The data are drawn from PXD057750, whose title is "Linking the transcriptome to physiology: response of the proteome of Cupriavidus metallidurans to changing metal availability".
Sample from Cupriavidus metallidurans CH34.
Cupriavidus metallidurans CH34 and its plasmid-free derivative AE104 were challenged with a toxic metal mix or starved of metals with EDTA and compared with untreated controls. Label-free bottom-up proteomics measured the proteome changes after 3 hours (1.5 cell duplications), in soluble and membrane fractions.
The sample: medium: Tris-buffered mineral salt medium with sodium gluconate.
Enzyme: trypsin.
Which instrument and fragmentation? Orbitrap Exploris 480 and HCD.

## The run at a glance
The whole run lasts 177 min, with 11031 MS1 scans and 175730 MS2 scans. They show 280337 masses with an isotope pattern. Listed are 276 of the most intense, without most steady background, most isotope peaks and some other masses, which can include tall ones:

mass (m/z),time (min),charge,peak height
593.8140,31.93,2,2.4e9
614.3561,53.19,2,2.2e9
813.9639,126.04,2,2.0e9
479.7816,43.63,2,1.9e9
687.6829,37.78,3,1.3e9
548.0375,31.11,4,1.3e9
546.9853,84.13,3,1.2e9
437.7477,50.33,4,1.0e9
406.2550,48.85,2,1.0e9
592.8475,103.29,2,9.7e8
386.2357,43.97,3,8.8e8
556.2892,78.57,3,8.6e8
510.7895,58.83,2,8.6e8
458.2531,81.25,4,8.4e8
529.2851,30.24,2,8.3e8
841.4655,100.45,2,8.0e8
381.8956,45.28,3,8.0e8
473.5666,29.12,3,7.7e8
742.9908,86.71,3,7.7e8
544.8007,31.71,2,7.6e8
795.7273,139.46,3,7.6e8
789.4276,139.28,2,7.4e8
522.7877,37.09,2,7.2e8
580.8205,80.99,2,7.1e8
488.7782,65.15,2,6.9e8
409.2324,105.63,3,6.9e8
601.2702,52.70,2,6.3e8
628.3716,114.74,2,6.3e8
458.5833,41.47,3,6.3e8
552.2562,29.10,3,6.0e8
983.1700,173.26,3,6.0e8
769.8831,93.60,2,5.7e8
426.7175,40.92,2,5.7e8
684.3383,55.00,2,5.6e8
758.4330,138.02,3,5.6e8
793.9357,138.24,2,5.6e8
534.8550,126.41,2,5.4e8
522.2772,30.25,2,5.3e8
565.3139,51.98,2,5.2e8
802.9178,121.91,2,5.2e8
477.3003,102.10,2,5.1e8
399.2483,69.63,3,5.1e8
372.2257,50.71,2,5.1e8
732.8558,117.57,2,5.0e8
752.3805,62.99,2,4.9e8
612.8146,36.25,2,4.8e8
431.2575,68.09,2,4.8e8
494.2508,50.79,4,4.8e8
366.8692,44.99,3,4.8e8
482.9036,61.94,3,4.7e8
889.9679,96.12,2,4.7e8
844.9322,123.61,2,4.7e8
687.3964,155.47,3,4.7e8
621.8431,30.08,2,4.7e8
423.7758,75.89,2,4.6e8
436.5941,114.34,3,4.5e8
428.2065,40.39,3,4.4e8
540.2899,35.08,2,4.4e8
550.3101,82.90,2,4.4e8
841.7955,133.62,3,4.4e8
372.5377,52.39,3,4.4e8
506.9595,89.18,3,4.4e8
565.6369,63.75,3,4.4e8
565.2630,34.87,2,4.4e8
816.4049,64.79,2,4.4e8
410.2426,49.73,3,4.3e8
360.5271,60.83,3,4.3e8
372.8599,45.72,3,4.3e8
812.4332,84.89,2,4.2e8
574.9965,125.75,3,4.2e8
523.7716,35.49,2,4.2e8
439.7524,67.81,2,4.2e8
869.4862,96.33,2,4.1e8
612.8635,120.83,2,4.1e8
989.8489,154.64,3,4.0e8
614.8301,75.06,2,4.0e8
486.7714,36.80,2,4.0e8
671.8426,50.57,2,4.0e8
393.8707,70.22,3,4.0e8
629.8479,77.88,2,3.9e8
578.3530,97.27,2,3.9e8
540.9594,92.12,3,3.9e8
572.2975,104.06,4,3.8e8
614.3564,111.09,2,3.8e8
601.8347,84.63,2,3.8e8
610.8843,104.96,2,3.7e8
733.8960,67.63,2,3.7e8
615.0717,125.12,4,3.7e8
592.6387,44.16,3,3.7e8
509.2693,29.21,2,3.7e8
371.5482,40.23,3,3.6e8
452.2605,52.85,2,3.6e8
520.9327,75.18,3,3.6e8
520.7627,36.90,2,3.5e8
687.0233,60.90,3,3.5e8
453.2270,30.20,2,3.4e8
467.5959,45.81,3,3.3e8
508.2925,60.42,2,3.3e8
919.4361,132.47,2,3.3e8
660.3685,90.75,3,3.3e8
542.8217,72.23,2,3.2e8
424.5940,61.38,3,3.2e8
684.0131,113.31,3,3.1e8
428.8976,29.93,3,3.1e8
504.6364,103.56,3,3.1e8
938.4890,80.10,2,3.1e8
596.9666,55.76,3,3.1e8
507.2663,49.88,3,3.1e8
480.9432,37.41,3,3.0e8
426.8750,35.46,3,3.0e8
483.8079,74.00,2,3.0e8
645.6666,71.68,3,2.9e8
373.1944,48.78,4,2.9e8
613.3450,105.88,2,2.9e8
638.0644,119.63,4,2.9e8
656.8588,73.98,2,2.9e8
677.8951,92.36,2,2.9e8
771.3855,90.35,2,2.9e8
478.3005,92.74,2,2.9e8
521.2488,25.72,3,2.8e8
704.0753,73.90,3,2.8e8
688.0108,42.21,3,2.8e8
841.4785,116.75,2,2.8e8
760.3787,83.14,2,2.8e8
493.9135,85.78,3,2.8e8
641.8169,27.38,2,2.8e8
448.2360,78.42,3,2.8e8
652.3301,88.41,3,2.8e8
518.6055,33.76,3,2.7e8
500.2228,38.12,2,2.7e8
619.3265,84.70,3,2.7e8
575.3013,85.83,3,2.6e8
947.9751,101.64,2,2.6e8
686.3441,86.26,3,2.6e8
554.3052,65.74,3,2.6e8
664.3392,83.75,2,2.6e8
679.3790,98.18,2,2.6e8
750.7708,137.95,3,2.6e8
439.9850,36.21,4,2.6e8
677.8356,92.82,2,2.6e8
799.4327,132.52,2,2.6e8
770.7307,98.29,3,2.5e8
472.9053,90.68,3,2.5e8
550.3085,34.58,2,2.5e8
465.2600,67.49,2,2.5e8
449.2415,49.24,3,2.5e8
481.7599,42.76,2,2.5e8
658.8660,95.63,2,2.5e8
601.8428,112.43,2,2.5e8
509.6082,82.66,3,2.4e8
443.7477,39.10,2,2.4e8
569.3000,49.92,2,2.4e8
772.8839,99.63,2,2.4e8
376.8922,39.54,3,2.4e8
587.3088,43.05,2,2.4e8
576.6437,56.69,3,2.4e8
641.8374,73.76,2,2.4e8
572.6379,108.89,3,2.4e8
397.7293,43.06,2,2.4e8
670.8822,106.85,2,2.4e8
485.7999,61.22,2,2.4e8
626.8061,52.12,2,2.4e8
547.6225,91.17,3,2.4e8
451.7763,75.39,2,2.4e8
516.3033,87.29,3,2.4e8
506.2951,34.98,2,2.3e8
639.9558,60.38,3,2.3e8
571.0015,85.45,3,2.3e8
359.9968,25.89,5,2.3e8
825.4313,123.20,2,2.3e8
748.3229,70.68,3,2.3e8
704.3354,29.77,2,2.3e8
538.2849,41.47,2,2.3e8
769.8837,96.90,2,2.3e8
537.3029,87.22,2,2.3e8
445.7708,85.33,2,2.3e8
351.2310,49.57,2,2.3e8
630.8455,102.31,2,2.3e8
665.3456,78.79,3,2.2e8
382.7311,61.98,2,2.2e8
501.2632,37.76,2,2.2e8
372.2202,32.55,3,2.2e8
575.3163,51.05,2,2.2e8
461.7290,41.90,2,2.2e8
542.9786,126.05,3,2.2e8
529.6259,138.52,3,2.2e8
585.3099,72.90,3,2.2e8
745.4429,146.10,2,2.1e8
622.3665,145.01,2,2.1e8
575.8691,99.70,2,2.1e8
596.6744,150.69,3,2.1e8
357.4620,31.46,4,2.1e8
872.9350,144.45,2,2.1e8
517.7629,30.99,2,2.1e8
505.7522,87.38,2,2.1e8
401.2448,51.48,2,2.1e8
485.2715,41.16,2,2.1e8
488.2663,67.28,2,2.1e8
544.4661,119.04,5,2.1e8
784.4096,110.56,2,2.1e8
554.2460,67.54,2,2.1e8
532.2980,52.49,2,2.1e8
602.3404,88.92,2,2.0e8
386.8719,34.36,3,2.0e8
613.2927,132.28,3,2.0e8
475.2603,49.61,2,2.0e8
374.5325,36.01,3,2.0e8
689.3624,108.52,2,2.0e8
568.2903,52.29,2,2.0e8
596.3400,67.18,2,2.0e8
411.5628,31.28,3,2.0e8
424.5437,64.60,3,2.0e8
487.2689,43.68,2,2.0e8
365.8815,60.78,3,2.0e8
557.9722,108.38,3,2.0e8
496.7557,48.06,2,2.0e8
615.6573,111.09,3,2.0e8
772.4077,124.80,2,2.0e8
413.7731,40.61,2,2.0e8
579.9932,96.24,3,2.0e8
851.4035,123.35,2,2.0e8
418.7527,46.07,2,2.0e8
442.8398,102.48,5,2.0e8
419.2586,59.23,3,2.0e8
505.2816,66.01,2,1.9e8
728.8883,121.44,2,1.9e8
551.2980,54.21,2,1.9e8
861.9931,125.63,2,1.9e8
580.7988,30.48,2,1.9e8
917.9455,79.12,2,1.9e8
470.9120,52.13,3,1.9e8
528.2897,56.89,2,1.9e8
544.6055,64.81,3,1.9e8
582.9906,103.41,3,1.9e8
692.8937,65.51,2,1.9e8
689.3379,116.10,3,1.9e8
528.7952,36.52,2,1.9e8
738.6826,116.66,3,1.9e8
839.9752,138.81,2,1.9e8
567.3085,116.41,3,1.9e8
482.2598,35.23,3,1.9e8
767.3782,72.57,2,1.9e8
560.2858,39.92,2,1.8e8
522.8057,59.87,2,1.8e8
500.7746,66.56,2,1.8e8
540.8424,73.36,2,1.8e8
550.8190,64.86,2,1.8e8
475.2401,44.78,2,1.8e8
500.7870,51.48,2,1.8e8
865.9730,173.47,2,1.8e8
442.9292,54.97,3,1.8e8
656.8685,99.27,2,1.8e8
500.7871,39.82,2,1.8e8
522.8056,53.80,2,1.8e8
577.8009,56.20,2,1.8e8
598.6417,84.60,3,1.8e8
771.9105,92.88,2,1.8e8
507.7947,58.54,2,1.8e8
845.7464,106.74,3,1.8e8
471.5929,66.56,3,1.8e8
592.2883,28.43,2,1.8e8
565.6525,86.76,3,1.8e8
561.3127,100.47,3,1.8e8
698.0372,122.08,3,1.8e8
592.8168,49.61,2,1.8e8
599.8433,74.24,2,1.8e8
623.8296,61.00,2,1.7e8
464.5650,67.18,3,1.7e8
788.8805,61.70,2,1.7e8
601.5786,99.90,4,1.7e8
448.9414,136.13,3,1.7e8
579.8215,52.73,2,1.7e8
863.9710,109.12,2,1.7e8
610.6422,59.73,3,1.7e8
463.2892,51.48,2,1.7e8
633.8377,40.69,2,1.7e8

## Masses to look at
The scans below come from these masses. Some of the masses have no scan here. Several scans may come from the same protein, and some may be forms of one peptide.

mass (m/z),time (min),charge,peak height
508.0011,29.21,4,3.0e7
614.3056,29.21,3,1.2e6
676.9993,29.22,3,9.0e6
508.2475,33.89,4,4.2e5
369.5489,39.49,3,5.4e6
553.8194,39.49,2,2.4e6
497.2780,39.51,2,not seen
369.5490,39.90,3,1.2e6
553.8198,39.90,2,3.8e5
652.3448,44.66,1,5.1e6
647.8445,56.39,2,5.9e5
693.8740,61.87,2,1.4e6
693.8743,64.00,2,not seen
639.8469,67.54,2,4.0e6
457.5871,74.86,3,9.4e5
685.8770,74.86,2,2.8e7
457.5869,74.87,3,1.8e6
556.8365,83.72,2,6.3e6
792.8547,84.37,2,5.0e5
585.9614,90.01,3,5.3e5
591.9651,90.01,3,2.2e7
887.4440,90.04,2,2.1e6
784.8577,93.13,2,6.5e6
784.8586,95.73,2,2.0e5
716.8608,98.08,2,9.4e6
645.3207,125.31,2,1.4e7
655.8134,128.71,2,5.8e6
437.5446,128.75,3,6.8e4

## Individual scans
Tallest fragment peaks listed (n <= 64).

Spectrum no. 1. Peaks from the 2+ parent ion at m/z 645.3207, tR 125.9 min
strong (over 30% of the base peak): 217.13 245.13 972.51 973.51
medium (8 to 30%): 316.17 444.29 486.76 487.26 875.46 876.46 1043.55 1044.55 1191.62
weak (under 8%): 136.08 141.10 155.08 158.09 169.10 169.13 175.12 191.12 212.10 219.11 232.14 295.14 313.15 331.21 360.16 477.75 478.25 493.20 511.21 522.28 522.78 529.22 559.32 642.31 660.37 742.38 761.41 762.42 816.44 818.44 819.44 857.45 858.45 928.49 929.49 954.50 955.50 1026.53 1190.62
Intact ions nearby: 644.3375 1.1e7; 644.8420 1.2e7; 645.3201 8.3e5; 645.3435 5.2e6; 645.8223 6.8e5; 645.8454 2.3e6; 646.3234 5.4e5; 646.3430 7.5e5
Peak labels: 175.12 (y1) | 232.14 (y2) | 219.11 (b2) | 158.09 (y1-NH3) | 191.12 (a2) | 136.08 (imm. Y)
Interpretation: AFYIMEFVGGR
Confidence: 0.90
Could also be: -
Source protein: Aminoglycoside phosphotransferase (Rmet_0972, Q1LPR8)

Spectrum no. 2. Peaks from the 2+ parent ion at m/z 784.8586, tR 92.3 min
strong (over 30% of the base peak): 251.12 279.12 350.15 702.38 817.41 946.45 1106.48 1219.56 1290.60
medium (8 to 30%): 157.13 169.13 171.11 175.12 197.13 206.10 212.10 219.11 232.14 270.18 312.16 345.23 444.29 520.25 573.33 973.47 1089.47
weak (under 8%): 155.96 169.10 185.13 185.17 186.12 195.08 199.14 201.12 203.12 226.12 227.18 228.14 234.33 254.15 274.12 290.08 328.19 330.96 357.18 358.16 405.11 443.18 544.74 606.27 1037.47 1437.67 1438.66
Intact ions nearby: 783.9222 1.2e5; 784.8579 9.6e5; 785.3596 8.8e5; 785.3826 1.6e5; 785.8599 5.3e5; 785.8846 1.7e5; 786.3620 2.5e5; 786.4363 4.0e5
Peak labels: 175.12 (y1) | 232.14 (y2) | 345.23 (y3) | 444.29 (y4) | 573.33 (y5) | 702.38 (y6) | 817.41 (y7) | 946.45 (y8) | 1106.48 (y9) | 1219.56 (y10) | 1290.60 (y11) | 1437.67 (y12) | 279.12 (b2) | 350.15 (b3) | 328.19 (y3-NH3) | 544.74 (y9-H2O^2+) | 251.12 (a2) | 157.13 (int. AL-CO) | 171.11 (int. IG) | 185.13 (int. AL) | 219.11 (int. FA) | 270.18 (int. VIG) | 274.12 (int. LC(+57.02)) | 290.08 (int. C(+57.02)E) | 358.16 (int. EEV) | 405.11 (int. C(+57.02)ED)
Interpretation: MFALC(+57.02)EDEEVIGR
Confidence: 0.99
Could also be: -
Source protein: Aminoglycoside phosphotransferase (Rmet_0972, Q1LPR8)

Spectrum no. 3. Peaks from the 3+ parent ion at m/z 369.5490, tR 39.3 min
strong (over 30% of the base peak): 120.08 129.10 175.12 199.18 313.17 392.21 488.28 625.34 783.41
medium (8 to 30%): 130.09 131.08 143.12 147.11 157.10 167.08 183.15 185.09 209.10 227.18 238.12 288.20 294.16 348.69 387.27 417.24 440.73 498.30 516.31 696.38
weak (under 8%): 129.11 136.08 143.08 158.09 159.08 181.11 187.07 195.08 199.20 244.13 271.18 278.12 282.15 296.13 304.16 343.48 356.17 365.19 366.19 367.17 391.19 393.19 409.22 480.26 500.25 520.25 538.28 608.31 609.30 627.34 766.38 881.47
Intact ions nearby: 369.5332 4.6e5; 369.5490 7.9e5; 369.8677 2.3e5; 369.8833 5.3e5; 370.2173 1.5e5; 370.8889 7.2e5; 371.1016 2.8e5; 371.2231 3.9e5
Peak labels: 175.12 (y1) | 304.16 (y2) | 417.24 (y3) | 488.28 (y4) | 625.34 (y5) | 313.17 (y5^2+) | 696.38 (y6) | 348.69 (y6^2+) | 783.41 (y7) | 392.21 (y7^2+) | 440.73 (y8^2+) | 294.16 (y8^3+) | 227.18 (b2) | 158.09 (y1-NH3) | 608.31 (y5-NH3) | 766.38 (y7-NH3) | 199.18 (a2) | 131.08 (int. SA-CO) | 157.10 (int. PS-CO) | 159.08 (int. SA) | 167.08 (int. PS-H2O) | 181.11 (int. AH-CO) | 185.09 (int. PS) | 209.10 (int. AH) | 278.12 (int. SAH-H2O) | 296.13 (int. SAH) | 367.17 (int. SAHA) | 393.19 (int. PSAH) | 129.11 (imm. R)
Interpretation: LLPSAHAIER
Confidence: 0.99
Could also be: -
Source protein: Aminoglycoside phosphotransferase (Rmet_0972, Q1LPR8)

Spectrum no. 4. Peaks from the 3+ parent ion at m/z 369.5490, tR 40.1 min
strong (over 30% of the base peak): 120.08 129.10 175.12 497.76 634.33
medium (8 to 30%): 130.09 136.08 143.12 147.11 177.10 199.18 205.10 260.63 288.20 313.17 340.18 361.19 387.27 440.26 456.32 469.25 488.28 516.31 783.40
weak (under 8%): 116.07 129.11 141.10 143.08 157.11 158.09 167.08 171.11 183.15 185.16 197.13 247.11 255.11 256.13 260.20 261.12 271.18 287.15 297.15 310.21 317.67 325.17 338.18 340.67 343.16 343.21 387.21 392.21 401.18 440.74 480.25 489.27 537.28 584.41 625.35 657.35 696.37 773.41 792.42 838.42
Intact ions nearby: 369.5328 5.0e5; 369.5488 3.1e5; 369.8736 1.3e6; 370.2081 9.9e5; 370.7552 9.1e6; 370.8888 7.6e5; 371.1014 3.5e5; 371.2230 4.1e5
The same precursor as scan 3. Shared peaks include scan 3's y1, y4, y5, y5^2+, y6, y7, y7^2+ and y8^2+.
Peak labels: 175.12 (y1) | 488.28 (y4) | 625.35 (y5) | 313.17 (y5^2+) | 696.37 (y6) | 783.40 (y7) | 392.21 (y7^2+) | 440.74 (y8^2+) | 157.11 (y1-H2O) | 158.09 (y1-NH3) | 340.18 (y6-NH3^2+) | 199.18 (a2) | 129.11 (imm. R)
Interpretation: LLPSAHAIER
Confidence: 0.90
Could also be: LLPSAHAEIR - 0.05
Source protein: Aminoglycoside phosphotransferase (Rmet_0972, Q1LPR8)

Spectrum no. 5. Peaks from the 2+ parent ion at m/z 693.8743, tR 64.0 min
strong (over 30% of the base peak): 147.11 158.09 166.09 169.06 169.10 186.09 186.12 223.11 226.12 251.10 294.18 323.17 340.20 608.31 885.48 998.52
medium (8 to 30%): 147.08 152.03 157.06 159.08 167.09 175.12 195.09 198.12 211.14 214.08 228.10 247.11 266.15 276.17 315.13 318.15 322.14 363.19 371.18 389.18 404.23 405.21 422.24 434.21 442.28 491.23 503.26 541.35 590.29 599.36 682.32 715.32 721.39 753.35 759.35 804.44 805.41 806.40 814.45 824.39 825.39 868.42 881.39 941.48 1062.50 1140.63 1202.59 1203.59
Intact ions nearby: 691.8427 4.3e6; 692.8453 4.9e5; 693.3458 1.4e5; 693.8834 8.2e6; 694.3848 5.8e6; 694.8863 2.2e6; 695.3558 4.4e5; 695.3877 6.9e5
Peak labels: 175.12 (y1) | 442.28 (y4) | 541.35 (y5) | 885.48 (y9) | 1140.63 (y12) | 247.11 (b2) | 318.15 (b3) | 389.18 (b4) | 158.09 (y1-NH3) | 371.18 (b4-H2O)
Interpretation: VM(+15.99)AALAGTDVPVAR
Confidence: 0.99
Could also be: -
Source protein: Aminoglycoside phosphotransferase (Rmet_0972, Q1LPR8)

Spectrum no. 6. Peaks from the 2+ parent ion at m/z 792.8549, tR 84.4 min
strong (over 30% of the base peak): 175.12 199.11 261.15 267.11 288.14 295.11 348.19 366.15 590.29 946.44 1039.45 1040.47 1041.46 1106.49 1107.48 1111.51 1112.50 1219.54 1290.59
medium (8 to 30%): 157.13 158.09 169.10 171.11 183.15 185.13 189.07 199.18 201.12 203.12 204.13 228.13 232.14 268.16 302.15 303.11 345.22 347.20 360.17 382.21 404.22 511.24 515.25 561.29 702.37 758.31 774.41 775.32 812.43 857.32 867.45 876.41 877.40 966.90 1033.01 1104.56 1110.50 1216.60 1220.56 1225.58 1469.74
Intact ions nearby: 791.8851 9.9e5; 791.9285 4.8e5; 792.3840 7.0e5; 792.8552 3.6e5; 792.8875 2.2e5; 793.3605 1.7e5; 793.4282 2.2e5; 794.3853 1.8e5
Against scan 2, this peptide measures about 15.99 Da heavier. Recurring here: that scan's y1, y2, y3, y6, y8, y9, y10 and y11. Moved by the same mass: scan 2's b2 to 295.11, b3 to 366.15.
Peak labels: 175.12 (y1) | 232.14 (y2) | 345.22 (y3) | 702.37 (y6) | 946.44 (y8) | 1106.49 (y9) | 1219.54 (y10) | 1290.59 (y11) | 295.11 (b2) | 366.15 (b3) | 158.09 (y1-NH3) | 267.11 (a2)
Interpretation: M(+15.99)FALC(+57.02)EDEEVIGR
Confidence: 0.99
Could also be: -
Source protein: Aminoglycoside phosphotransferase (Rmet_0972, Q1LPR8)

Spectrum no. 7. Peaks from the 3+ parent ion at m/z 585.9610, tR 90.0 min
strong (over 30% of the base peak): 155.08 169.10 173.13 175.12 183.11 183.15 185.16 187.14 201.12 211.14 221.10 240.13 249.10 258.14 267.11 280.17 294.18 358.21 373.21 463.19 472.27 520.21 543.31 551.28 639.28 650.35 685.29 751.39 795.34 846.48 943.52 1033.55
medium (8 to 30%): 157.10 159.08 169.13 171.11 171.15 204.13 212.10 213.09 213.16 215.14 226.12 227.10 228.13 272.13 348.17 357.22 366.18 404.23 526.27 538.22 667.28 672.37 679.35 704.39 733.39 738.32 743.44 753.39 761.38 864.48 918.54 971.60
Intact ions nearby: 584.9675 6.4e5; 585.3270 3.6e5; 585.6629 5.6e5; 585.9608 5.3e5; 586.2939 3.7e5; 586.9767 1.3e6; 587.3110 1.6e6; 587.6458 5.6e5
Peak labels: none
Interpretation: not identified

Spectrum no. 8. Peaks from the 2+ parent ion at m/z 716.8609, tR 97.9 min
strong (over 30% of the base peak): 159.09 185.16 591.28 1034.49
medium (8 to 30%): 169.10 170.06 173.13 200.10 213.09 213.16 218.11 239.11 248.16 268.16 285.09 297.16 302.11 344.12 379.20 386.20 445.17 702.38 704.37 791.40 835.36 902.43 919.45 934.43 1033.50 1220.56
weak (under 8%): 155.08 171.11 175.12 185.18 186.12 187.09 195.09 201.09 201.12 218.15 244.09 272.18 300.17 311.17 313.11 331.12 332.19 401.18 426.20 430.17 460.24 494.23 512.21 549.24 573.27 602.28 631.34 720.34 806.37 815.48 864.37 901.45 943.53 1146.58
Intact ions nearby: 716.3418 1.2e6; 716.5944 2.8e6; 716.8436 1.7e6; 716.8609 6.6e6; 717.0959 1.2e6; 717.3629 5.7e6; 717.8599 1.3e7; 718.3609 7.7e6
Peak labels: 248.16 (y2) | 379.20 (y3) | 494.23 (y4) | 591.28 (y5) | 704.37 (y6) | 791.40 (y7) | 919.45 (y8) | 1034.49 (y9) | 1220.56 (y10) | 213.16 (b2) | 573.27 (y5-H2O) | 901.45 (y8-H2O) | 902.43 (y8-NH3) | 602.28 (y10-NH3^2+) | 185.16 (a2) | 173.13 (int. SL-CO) | 201.12 (int. SL) | 213.09 (int. PD) | 244.09 (int. DQ) | 272.18 (int. LW-CO) | 300.17 (int. LW) | 302.11 (int. WD) | 313.11 (int. DQS-H2O) | 331.12 (int. DQS) | 430.17 (int. WDQ) | 445.17 (int. PDMT) | 159.09 (imm. W)
Interpretation: VLWDQSLPDMTK
Confidence: 0.99
Could also be: -
Source protein: Aminoglycoside phosphotransferase (Rmet_0972, Q1LPR8)
Probable second peptide in the scan: ATILVVDDEMGIR, charge 2, m/z 716.38; its peaks: 175.12 (y1) | 720.34 (y6) | 835.36 (y7) | 934.43 (y8) | 1033.50 (y9) | 1146.58 (y10)

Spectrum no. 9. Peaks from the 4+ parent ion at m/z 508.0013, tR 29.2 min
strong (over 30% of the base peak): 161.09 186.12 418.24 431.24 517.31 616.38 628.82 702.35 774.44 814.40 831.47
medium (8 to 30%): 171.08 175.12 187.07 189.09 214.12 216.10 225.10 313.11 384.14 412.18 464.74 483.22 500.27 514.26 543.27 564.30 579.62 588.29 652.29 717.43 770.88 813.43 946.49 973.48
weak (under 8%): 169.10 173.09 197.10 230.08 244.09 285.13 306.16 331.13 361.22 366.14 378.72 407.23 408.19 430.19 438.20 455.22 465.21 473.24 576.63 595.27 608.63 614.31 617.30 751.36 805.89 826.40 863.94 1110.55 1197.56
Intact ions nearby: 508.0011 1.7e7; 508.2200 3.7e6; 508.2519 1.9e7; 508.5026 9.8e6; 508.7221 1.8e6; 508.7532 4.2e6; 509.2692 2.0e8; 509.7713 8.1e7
Peak labels: 175.12 (y1) | 431.24 (y3) | 617.30 (y5) | 813.43 (y7) | 564.30 (y10^2+) | 628.82 (y11^2+) | 702.35 (y12^2+) | 770.88 (y13^2+) | 514.26 (y13^3+) | 814.40 (y14^2+) | 543.27 (y14^3+) | 863.94 (y15^2+) | 614.31 (y16^3+) | 189.09 (b2) | 1110.55 (y10-NH3) | 805.89 (y14-NH3^2+) | 171.08 (b2-H2O) | 161.09 (a2)
Interpretation: STNVSHFEGTRPVADQQR
Confidence: 0.99
Could also be: -
Source protein: Aminoglycoside phosphotransferase (Rmet_0972, Q1LPR8)

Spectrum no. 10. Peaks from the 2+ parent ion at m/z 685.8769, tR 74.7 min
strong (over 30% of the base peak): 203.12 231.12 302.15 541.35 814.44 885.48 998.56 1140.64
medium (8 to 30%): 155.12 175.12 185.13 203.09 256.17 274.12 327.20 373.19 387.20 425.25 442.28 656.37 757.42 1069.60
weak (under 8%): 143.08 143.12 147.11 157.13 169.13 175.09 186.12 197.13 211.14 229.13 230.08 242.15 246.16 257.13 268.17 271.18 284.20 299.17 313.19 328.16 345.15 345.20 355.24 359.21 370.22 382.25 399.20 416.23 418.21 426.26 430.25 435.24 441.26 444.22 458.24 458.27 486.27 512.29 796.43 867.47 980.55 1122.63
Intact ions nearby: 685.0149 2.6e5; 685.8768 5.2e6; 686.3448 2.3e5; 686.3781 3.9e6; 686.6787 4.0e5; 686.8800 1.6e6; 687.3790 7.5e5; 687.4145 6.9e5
Compared with scan 5, this peptide measures about 15.99 Da lighter. The peaks in common include that scan's y1, y4, y5, y9 and y12. Moved by the same mass: scan 5's b2 to 231.12, b3 to 302.15, b4 to 373.19.
Peak labels: 175.12 (y1) | 246.16 (y2) | 442.28 (y4) | 541.35 (y5) | 656.37 (y6) | 757.42 (y7) | 814.44 (y8) | 885.48 (y9) | 998.56 (y10) | 1069.60 (y11) | 1140.64 (y12) | 231.12 (b2) | 302.15 (b3) | 373.19 (b4) | 486.27 (b5) | 229.13 (y2-NH3) | 425.25 (y4-NH3) | 796.43 (y8-H2O) | 867.47 (y9-H2O) | 980.55 (y10-H2O) | 1122.63 (y12-H2O) | 203.12 (a2) | 345.20 (a4) | 143.08 (int. AA) | 157.13 (int. AL-CO) | 169.13 (int. VP-CO) | 175.09 (int. MA-CO) | 185.13 (int. AL) | 197.13 (int. VP) | 203.09 (int. MA) | 242.15 (int. LAG) | 256.17 (int. AAL) | 268.17 (int. PVA) | 274.12 (int. MAA) | 313.19 (int. ALAG) | 327.20 (int. AALA) | 387.20 (int. MAAL)
Interpretation: VMAALAGTDVPVAR
Confidence: 0.99
Could also be: -
Source protein: Aminoglycoside phosphotransferase (Rmet_0972, Q1LPR8)

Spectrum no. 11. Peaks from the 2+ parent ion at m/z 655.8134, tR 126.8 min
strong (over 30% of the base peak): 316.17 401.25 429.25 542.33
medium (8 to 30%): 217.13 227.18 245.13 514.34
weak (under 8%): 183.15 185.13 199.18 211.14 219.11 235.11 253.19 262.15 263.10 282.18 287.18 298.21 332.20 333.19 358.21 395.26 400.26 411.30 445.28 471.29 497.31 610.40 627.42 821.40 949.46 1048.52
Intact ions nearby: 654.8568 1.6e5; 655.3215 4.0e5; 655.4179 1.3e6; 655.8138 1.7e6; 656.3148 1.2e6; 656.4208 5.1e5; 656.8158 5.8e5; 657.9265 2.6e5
Peak labels: 821.40 (y6) | 949.46 (y8) | 1048.52 (y9) | 263.10 (b2) | 235.11 (a2)
Interpretation: FDVGALESWMR
Confidence: 0.90
Could also be: -
Source protein: Aminoglycoside phosphotransferase (Rmet_0972, Q1LPR8)

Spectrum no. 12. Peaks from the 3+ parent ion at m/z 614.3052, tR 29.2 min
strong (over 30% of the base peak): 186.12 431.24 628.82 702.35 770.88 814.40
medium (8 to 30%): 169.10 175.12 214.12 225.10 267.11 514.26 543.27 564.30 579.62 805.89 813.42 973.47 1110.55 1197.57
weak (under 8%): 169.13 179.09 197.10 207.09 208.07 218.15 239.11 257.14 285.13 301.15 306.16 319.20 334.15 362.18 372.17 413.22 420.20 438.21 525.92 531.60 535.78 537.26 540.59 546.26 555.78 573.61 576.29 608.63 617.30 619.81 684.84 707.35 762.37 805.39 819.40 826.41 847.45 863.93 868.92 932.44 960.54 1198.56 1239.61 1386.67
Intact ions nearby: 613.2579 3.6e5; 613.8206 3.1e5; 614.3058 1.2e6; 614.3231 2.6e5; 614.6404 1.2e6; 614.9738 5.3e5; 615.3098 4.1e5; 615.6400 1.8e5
Compared with scan 9, this peptide measures about 188.08 Da lighter. The two peak together, so the shorter may have broken off the longer in the ion source. Recurring here: scan 9's y10^2+, y11^2+, y12^2+, y13^2+, y13^3+, y14^2+, y14^3+ and y15^2+.
Peak labels: 175.12 (y1) | 431.24 (y3) | 546.26 (y4) | 617.30 (y5) | 813.42 (y7) | 535.78 (y9^2+) | 564.30 (y10^2+) | 628.82 (y11^2+) | 702.35 (y12^2+) | 770.88 (y13^2+) | 514.26 (y13^3+) | 814.40 (y14^2+) | 543.27 (y14^3+) | 863.93 (y15^2+) | 576.29 (y15^3+) | 214.12 (b2) | 301.15 (b3) | 438.21 (b4) | 413.22 (y3-H2O) | 1239.61 (y11-NH3) | 619.81 (y11-H2O^2+) | 1386.67 (y12-NH3) | 762.37 (y13-NH3^2+) | 805.39 (y14-H2O^2+) | 805.89 (y14-NH3^2+) | 420.20 (b4-H2O) | 186.12 (a2) | 608.63 (precursor-NH3^3+) | 197.10 (int. SH-CO) | 207.09 (int. SH-H2O) | 225.10 (int. SH) | 257.14 (int. HF-CO) | 285.13 (int. HF) | 372.17 (int. SHF)
Interpretation: NVSHFEGTRPVADQQR
Confidence: 0.99
Could also be: -
Source protein: Aminoglycoside phosphotransferase (Rmet_0972, Q1LPR8)

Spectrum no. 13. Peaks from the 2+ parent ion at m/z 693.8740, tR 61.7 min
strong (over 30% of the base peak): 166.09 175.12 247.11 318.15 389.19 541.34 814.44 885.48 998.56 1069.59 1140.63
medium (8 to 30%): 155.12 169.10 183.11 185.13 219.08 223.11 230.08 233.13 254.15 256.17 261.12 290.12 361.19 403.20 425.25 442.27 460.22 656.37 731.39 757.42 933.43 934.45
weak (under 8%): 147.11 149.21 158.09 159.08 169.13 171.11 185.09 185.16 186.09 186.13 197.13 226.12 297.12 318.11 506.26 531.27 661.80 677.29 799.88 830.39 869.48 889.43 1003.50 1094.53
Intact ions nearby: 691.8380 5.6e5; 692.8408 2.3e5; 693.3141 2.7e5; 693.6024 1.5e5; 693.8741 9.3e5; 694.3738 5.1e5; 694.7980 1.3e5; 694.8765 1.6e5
The same precursor as scan 5, but 2 min earlier. Recurring here: scan 5's b2, b3, b4, y1, y4, y5, y9 and y12.
Peak labels: 175.12 (y1) | 442.27 (y4) | 541.34 (y5) | 656.37 (y6) | 757.42 (y7) | 814.44 (y8) | 885.48 (y9) | 998.56 (y10) | 1069.59 (y11) | 1140.63 (y12) | 247.11 (b2) | 318.15 (b3) | 389.19 (b4) | 158.09 (y1-NH3) | 425.25 (y4-NH3) | 183.11 (b2-CH4SO) | 254.15 (b3-CH4SO) | 361.19 (a4) | 159.08 (int. GT) | 169.13 (int. VP-CO) | 171.11 (int. VA) | 185.13 (int. AL) | 197.13 (int. VP) | 219.08 (int. M(+15.99)A) | 256.17 (int. AAL) | 290.12 (int. M(+15.99)AA) | 403.20 (int. M(+15.99)AAL)
Interpretation: VM(+15.99)AALAGTDVPVAR
Confidence: 0.99
Could also be: -
Source protein: Aminoglycoside phosphotransferase (Rmet_0972, Q1LPR8)

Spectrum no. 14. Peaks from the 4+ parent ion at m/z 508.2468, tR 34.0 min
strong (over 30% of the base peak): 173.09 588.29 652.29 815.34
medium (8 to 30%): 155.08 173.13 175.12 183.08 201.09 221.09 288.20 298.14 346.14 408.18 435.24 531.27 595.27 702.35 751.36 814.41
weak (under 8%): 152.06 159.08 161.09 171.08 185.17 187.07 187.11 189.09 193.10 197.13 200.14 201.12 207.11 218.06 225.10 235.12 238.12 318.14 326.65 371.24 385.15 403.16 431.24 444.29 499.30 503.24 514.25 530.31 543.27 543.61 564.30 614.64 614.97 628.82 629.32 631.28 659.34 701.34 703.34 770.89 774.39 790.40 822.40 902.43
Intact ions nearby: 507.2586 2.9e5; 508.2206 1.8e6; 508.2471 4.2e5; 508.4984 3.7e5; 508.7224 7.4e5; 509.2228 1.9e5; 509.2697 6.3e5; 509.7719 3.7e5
Against scan 9, the neutral mass is about 0.98 Da heavier. Recurring here: scan 9's y3, y10^2+, y11^2+, y12^2+, y13^2+, y13^3+, y14^2+ and y14^3+. Shifted by that mass, divided by the ion's charge: scan 9's y16^3+ to 614.64.
Peak labels: 175.12 (y1) | 431.24 (y3) | 564.30 (y10^2+) | 628.82 (y11^2+) | 702.35 (y12^2+) | 770.89 (y13^2+) | 514.25 (y13^3+) | 814.41 (y14^2+) | 543.27 (y14^3+) | 614.64 (y16^3+) | 189.09 (b2) | 171.08 (b2-H2O) | 161.09 (a2) | 543.61 (y14^3+ isotope)
Interpretation: STN(+0.98)VSHFEGTRPVADQQR
Confidence: 0.75
Could also be: -
Source protein: Aminoglycoside phosphotransferase (Rmet_0972, Q1LPR8), if the peptide is right

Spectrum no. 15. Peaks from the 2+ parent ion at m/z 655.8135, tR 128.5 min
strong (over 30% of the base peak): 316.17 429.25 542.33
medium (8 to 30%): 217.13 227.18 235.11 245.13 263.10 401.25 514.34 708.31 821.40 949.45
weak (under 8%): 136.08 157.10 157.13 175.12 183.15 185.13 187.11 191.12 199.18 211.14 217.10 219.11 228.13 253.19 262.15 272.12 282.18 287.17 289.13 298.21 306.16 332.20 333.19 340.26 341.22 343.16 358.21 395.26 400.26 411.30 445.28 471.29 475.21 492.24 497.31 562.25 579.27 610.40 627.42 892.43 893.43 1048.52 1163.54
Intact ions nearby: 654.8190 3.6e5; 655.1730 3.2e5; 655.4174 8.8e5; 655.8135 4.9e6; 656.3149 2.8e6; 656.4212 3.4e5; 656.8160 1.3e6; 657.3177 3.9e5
Same precursor as scan 11, but 2 min later. Recurring here: scan 11's b2, y6, y8 and y9.
Peak labels: 175.12 (y1) | 306.16 (y2) | 492.24 (y3) | 579.27 (y4) | 708.31 (y5) | 821.40 (y6) | 892.43 (y7) | 949.45 (y8) | 1048.52 (y9) | 1163.54 (y10) | 263.10 (b2) | 289.13 (y2-NH3) | 475.21 (y3-NH3) | 562.25 (y4-NH3) | 235.11 (a2)
Interpretation: FDVGALESWMR
Confidence: 0.99
Could also be: -
Source protein: Aminoglycoside phosphotransferase (Rmet_0972, Q1LPR8)

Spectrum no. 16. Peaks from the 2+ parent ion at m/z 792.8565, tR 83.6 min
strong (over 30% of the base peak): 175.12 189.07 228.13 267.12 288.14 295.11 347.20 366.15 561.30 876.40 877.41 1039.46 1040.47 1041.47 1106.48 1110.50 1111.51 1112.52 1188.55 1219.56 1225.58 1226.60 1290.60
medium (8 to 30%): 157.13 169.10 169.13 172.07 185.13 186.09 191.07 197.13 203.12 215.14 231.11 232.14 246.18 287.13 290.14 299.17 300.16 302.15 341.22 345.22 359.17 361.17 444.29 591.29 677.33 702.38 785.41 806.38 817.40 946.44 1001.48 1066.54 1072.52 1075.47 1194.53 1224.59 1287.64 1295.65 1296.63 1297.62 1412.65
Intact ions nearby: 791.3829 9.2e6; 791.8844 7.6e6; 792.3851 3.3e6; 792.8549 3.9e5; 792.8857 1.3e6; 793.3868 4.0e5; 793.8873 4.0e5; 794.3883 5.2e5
The same precursor as scan 6. Shared peaks include that scan's y1, y2, y3, y6, y8, y9, y10 and y11.
Peak labels: 175.12 (y1) | 232.14 (y2) | 345.22 (y3) | 444.29 (y4) | 702.38 (y6) | 817.40 (y7) | 946.44 (y8) | 1106.48 (y9) | 1219.56 (y10) | 1290.60 (y11) | 295.11 (b2) | 366.15 (b3) | 231.11 (b2-CH4SO) | 302.15 (b3-CH4SO) | 267.12 (a2)
Interpretation: M(+15.99)FALC(+57.02)EDEEVIGR
Confidence: 0.99
Could also be: -
Source protein: Aminoglycoside phosphotransferase (Rmet_0972, Q1LPR8)

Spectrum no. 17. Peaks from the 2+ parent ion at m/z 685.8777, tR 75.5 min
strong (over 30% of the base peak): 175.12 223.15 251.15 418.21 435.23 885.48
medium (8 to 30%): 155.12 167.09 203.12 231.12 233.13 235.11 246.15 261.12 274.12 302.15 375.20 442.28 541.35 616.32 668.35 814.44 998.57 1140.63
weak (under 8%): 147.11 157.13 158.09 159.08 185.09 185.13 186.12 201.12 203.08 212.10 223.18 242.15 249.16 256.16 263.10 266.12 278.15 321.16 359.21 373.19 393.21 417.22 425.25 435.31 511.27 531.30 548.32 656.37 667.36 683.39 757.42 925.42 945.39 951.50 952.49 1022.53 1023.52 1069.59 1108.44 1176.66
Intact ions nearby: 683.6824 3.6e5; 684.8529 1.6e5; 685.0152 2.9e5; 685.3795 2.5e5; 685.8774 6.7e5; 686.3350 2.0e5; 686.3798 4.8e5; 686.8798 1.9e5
Same precursor as scan 10. Shared peaks include scan 10's y5, y6, y7, y8, y9, y10, y11 and y12.
Peak labels: 175.12 (y1) | 246.15 (y2) | 442.28 (y4) | 541.35 (y5) | 656.37 (y6) | 757.42 (y7) | 814.44 (y8) | 885.48 (y9) | 998.57 (y10) | 1069.59 (y11) | 1140.63 (y12) | 231.12 (b2) | 302.15 (b3) | 373.19 (b4) | 158.09 (y1-NH3) | 425.25 (y4-NH3) | 203.12 (a2) | 242.15 (int. LAG) | 256.16 (int. AAL) | 274.12 (int. MAA)
Interpretation: VMAALAGTDVPVAR
Confidence: 0.99
Could also be: -
Source protein: Aminoglycoside phosphotransferase (Rmet_0972, Q1LPR8)

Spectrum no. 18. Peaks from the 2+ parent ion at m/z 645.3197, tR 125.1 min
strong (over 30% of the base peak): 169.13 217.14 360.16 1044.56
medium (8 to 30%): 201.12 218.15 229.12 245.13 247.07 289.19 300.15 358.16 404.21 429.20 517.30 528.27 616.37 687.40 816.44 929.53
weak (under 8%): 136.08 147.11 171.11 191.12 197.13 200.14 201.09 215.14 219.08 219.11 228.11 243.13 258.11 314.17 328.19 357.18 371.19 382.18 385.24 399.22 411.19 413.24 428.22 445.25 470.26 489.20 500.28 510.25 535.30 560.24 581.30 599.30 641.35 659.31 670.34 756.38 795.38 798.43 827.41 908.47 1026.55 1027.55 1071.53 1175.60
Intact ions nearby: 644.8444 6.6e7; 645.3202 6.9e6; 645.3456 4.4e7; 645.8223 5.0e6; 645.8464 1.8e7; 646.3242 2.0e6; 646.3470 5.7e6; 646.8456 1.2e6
Peak labels: 535.30 (y5) | 795.38 (y7) | 908.47 (y8) | 1071.53 (y9) | 219.11 (b2) | 382.18 (b3) | 191.12 (a2) | 136.08 (imm. Y)
Interpretation: AFYIMEFVGGR
Confidence: 0.90
Could also be: -
Source protein: Aminoglycoside phosphotransferase (Rmet_0972, Q1LPR8)
Probable second peptide in the scan: LMDLEAVLDAAK, charge 2, m/z 644.84; its peaks: 147.11 (y1) | 245.13 (b2) | 289.19 (y3) | 360.16 (b3) | 404.21 (y4) | 517.30 (y5) | 616.37 (y6) | 687.40 (y7) | 816.44 (y8) | 929.53 (y9) | 1044.56 (y10) | 1175.60 (y11)

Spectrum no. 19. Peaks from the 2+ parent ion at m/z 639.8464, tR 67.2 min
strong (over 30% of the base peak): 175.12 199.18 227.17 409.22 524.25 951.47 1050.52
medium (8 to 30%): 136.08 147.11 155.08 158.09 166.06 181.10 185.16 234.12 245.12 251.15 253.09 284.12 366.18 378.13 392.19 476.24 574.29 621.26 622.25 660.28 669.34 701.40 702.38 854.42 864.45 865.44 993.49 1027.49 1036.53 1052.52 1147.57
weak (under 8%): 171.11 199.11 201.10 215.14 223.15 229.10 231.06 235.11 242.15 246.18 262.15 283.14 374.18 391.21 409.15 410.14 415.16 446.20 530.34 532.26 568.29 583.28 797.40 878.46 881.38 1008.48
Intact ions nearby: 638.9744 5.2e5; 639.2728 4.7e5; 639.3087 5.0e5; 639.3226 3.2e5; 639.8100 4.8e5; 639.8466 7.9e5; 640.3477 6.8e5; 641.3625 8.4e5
Peak labels: 175.12 (y1) | 568.29 (y4) | 669.34 (y5) | 797.40 (y6) | 854.42 (y7) | 951.47 (y8) | 476.24 (y8^2+) | 1052.52 (y9) | 227.17 (b2) | 158.09 (y1-NH3) | 199.18 (a2) | 283.14 (int. PGQ) | 136.08 (imm. Y)
Interpretation: LITPGQTYVMR
Confidence: 0.99
Could also be: -
Source protein: Aminoglycoside phosphotransferase (Rmet_0972, Q1LPR8)
Probable second peptide in the scan: MPGEYGNELLR, charge 2, m/z 639.81; its peaks: 229.10 (b2) | 415.16 (b4) | 701.40 (y6) | 864.45 (y7) | 993.49 (y8) | 1050.52 (y9) | 1147.57 (y10)

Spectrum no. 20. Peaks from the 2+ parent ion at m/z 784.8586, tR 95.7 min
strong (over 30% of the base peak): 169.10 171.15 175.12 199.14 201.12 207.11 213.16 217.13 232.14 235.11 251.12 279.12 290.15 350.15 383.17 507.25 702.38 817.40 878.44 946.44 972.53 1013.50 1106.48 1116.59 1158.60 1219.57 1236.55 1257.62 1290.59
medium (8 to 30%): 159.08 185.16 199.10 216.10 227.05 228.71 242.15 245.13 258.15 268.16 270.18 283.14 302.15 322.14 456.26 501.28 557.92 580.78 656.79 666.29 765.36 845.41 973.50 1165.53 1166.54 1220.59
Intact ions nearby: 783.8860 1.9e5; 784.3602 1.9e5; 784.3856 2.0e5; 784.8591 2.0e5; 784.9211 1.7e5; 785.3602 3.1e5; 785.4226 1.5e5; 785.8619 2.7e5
Same precursor as scan 2, but 3 min later. Recurring here: that scan's y1, y2, y6, y7, y8, y9, y10 and y11.
Peak labels: 175.12 (y1) | 232.14 (y2) | 702.38 (y6) | 817.40 (y7) | 946.44 (y8) | 1106.48 (y9) | 1219.57 (y10) | 1290.59 (y11) | 279.12 (b2) | 350.15 (b3) | 251.12 (a2) | 270.18 (int. VIG)
Interpretation: MFALC(+57.02)EDEEVIGR
Confidence: 0.99
Could also be: -
Source protein: Aminoglycoside phosphotransferase (Rmet_0972, Q1LPR8)

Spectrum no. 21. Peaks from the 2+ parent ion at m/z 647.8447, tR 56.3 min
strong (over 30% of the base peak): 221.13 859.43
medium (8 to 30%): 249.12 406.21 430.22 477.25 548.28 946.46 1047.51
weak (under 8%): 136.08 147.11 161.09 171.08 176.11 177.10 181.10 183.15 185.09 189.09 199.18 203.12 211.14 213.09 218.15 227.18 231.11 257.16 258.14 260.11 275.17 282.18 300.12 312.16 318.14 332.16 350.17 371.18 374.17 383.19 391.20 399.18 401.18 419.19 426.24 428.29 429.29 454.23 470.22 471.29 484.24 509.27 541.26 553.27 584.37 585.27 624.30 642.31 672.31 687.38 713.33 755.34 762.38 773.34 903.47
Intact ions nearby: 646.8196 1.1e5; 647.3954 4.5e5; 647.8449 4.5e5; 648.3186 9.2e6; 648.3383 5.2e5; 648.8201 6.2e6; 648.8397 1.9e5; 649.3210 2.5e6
Peak labels: 484.24 (y8^2+) | 227.18 (b2) | 903.47 (y8-CH4SO) | 199.18 (a2) | 136.08 (imm. Y)
Interpretation: LITPGQTYVM(+15.99)R
Confidence: 0.60
Could also be: -
Source protein: Aminoglycoside phosphotransferase (Rmet_0972, Q1LPR8), if the peptide is right
Probable second peptide in the scan: TFTSPDVAAMQK, charge 2, m/z 648.32; its peaks: 147.11 (y1) | 249.12 (b2) | 275.17 (y2) | 350.17 (b3) | 406.21 (y3) | 477.25 (y4) | 548.28 (y5) | 762.38 (y7) | 859.43 (y8) | 946.46 (y9) | 1047.51 (y10)

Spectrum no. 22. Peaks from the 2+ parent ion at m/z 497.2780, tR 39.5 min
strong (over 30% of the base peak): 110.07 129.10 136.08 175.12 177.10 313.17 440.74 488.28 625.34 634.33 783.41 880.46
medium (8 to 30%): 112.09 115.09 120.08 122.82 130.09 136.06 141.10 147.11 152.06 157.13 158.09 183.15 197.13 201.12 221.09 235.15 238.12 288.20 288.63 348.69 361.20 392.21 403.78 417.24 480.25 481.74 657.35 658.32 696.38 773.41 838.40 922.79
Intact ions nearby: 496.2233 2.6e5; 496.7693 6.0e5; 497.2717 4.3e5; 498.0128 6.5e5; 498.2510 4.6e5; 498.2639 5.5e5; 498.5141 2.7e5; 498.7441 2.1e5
Compared with scan 3, this peptide measures about 113.08 Da lighter. Recurring here: scan 3's y4, y5, y5^2+, y6, y6^2+, y7, y7^2+ and y8^2+.
Peak labels: 175.12 (y1) | 417.24 (y3) | 488.28 (y4) | 625.34 (y5) | 313.17 (y5^2+) | 696.38 (y6) | 348.69 (y6^2+) | 783.41 (y7) | 392.21 (y7^2+) | 880.46 (y8) | 440.74 (y8^2+) | 158.09 (y1-NH3) | 183.15 (a2) | 110.07 (imm. H) | 112.09 (imm. R-NH3)
Interpretation: LPSAHAIER
Confidence: 0.99
Could also be: -
Source protein: Aminoglycoside phosphotransferase (Rmet_0972, Q1LPR8)

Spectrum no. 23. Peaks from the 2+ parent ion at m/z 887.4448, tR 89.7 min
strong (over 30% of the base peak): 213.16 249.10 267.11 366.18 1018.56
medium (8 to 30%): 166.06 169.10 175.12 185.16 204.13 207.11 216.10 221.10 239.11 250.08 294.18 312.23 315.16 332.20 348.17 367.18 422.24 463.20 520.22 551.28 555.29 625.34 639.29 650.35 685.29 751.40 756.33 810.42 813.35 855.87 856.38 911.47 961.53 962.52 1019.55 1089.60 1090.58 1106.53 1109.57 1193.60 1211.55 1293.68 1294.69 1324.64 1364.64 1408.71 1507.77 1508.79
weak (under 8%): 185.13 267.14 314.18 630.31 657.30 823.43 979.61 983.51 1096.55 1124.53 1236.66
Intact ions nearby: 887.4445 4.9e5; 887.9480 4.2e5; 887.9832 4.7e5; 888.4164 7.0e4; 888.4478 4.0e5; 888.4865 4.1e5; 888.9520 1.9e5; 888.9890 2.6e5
Peak labels: 294.18 (y2) | 422.24 (y3) | 551.28 (y4) | 650.35 (y5) | 751.40 (y6) | 961.53 (y8) | 1018.56 (y9) | 1089.60 (y10) | 1236.66 (y11) | 1293.68 (y12) | 1408.71 (y13) | 1507.77 (y14) | 267.11 (b2) | 366.18 (b3) | 685.29 (b6) | 756.33 (b7) | 813.35 (b8) | 1124.53 (b11) | 249.10 (b2-H2O) | 348.17 (b3-H2O) | 463.20 (b4-H2O) | 520.22 (b5-H2O) | 1106.53 (b11-H2O) | 239.11 (a2) | 1294.69 (y12 isotope)
Interpretation: EHVDGFAGPLTVEQFK
Confidence: 0.99
Could also be: -
Source protein: Aminoglycoside phosphotransferase (Rmet_0972, Q1LPR8)

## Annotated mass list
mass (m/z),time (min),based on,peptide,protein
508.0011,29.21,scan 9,STNVSHFEGTRPVADQQR,Aminoglycoside phosphotransferase (Q1LPR8)
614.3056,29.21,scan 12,NVSHFEGTRPVADQQR,Aminoglycoside phosphotransferase (Q1LPR8)
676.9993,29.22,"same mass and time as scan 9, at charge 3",STNVSHFEGTRPVADQQR,Aminoglycoside phosphotransferase (Q1LPR8)
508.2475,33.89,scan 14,STN(+0.98)VSHFEGTRPVADQQR (uncertain),"Aminoglycoside phosphotransferase (Q1LPR8), if the peptide is right"
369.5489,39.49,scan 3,LLPSAHAIER,Aminoglycoside phosphotransferase (Q1LPR8)
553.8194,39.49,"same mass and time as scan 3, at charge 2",LLPSAHAIER,Aminoglycoside phosphotransferase (Q1LPR8)
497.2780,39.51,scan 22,LPSAHAIER,Aminoglycoside phosphotransferase (Q1LPR8)
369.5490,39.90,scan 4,LLPSAHAIER,Aminoglycoside phosphotransferase (Q1LPR8)
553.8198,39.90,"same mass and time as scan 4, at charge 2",LLPSAHAIER,Aminoglycoside phosphotransferase (Q1LPR8)
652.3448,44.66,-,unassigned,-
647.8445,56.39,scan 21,LITPGQTYVM(+15.99)R (uncertain),"Aminoglycoside phosphotransferase (Q1LPR8), if the peptide is right"
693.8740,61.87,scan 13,VM(+15.99)AALAGTDVPVAR,Aminoglycoside phosphotransferase (Q1LPR8)
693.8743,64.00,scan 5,VM(+15.99)AALAGTDVPVAR,Aminoglycoside phosphotransferase (Q1LPR8)
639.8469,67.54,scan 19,LITPGQTYVMR,Aminoglycoside phosphotransferase (Q1LPR8)
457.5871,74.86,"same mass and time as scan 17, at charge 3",VMAALAGTDVPVAR,Aminoglycoside phosphotransferase (Q1LPR8)
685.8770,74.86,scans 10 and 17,VMAALAGTDVPVAR,Aminoglycoside phosphotransferase (Q1LPR8)
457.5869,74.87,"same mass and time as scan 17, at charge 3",VMAALAGTDVPVAR,Aminoglycoside phosphotransferase (Q1LPR8)
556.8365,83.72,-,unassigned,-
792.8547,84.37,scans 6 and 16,M(+15.99)FALC(+57.02)EDEEVIGR,Aminoglycoside phosphotransferase (Q1LPR8)
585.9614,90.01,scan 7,unassigned,-
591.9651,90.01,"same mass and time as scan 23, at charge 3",EHVDGFAGPLTVEQFK,Aminoglycoside phosphotransferase (Q1LPR8)
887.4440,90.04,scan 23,EHVDGFAGPLTVEQFK,Aminoglycoside phosphotransferase (Q1LPR8)
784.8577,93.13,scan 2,MFALC(+57.02)EDEEVIGR,Aminoglycoside phosphotransferase (Q1LPR8)
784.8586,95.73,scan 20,MFALC(+57.02)EDEEVIGR,Aminoglycoside phosphotransferase (Q1LPR8)
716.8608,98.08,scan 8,VLWDQSLPDMTK,Aminoglycoside phosphotransferase (Q1LPR8)
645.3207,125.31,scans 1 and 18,AFYIMEFVGGR,Aminoglycoside phosphotransferase (Q1LPR8)
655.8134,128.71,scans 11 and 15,FDVGALESWMR,Aminoglycoside phosphotransferase (Q1LPR8)
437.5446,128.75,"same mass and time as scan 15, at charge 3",FDVGALESWMR,Aminoglycoside phosphotransferase (Q1LPR8)

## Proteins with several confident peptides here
- Scans 1, 2, 3, 4, 5, 6, 8, 9, 10, 11, 12, 13, 15, 16, 17, 18, 19, 20, 22 and 23: 11 peptides of Aminoglycoside phosphotransferase (Rmet_0972, Q1LPR8). These scans cover residues 2-46, 56-66, 75-84 and 88-137 of its 358 residues. Scans 14 and 21 may belong here too.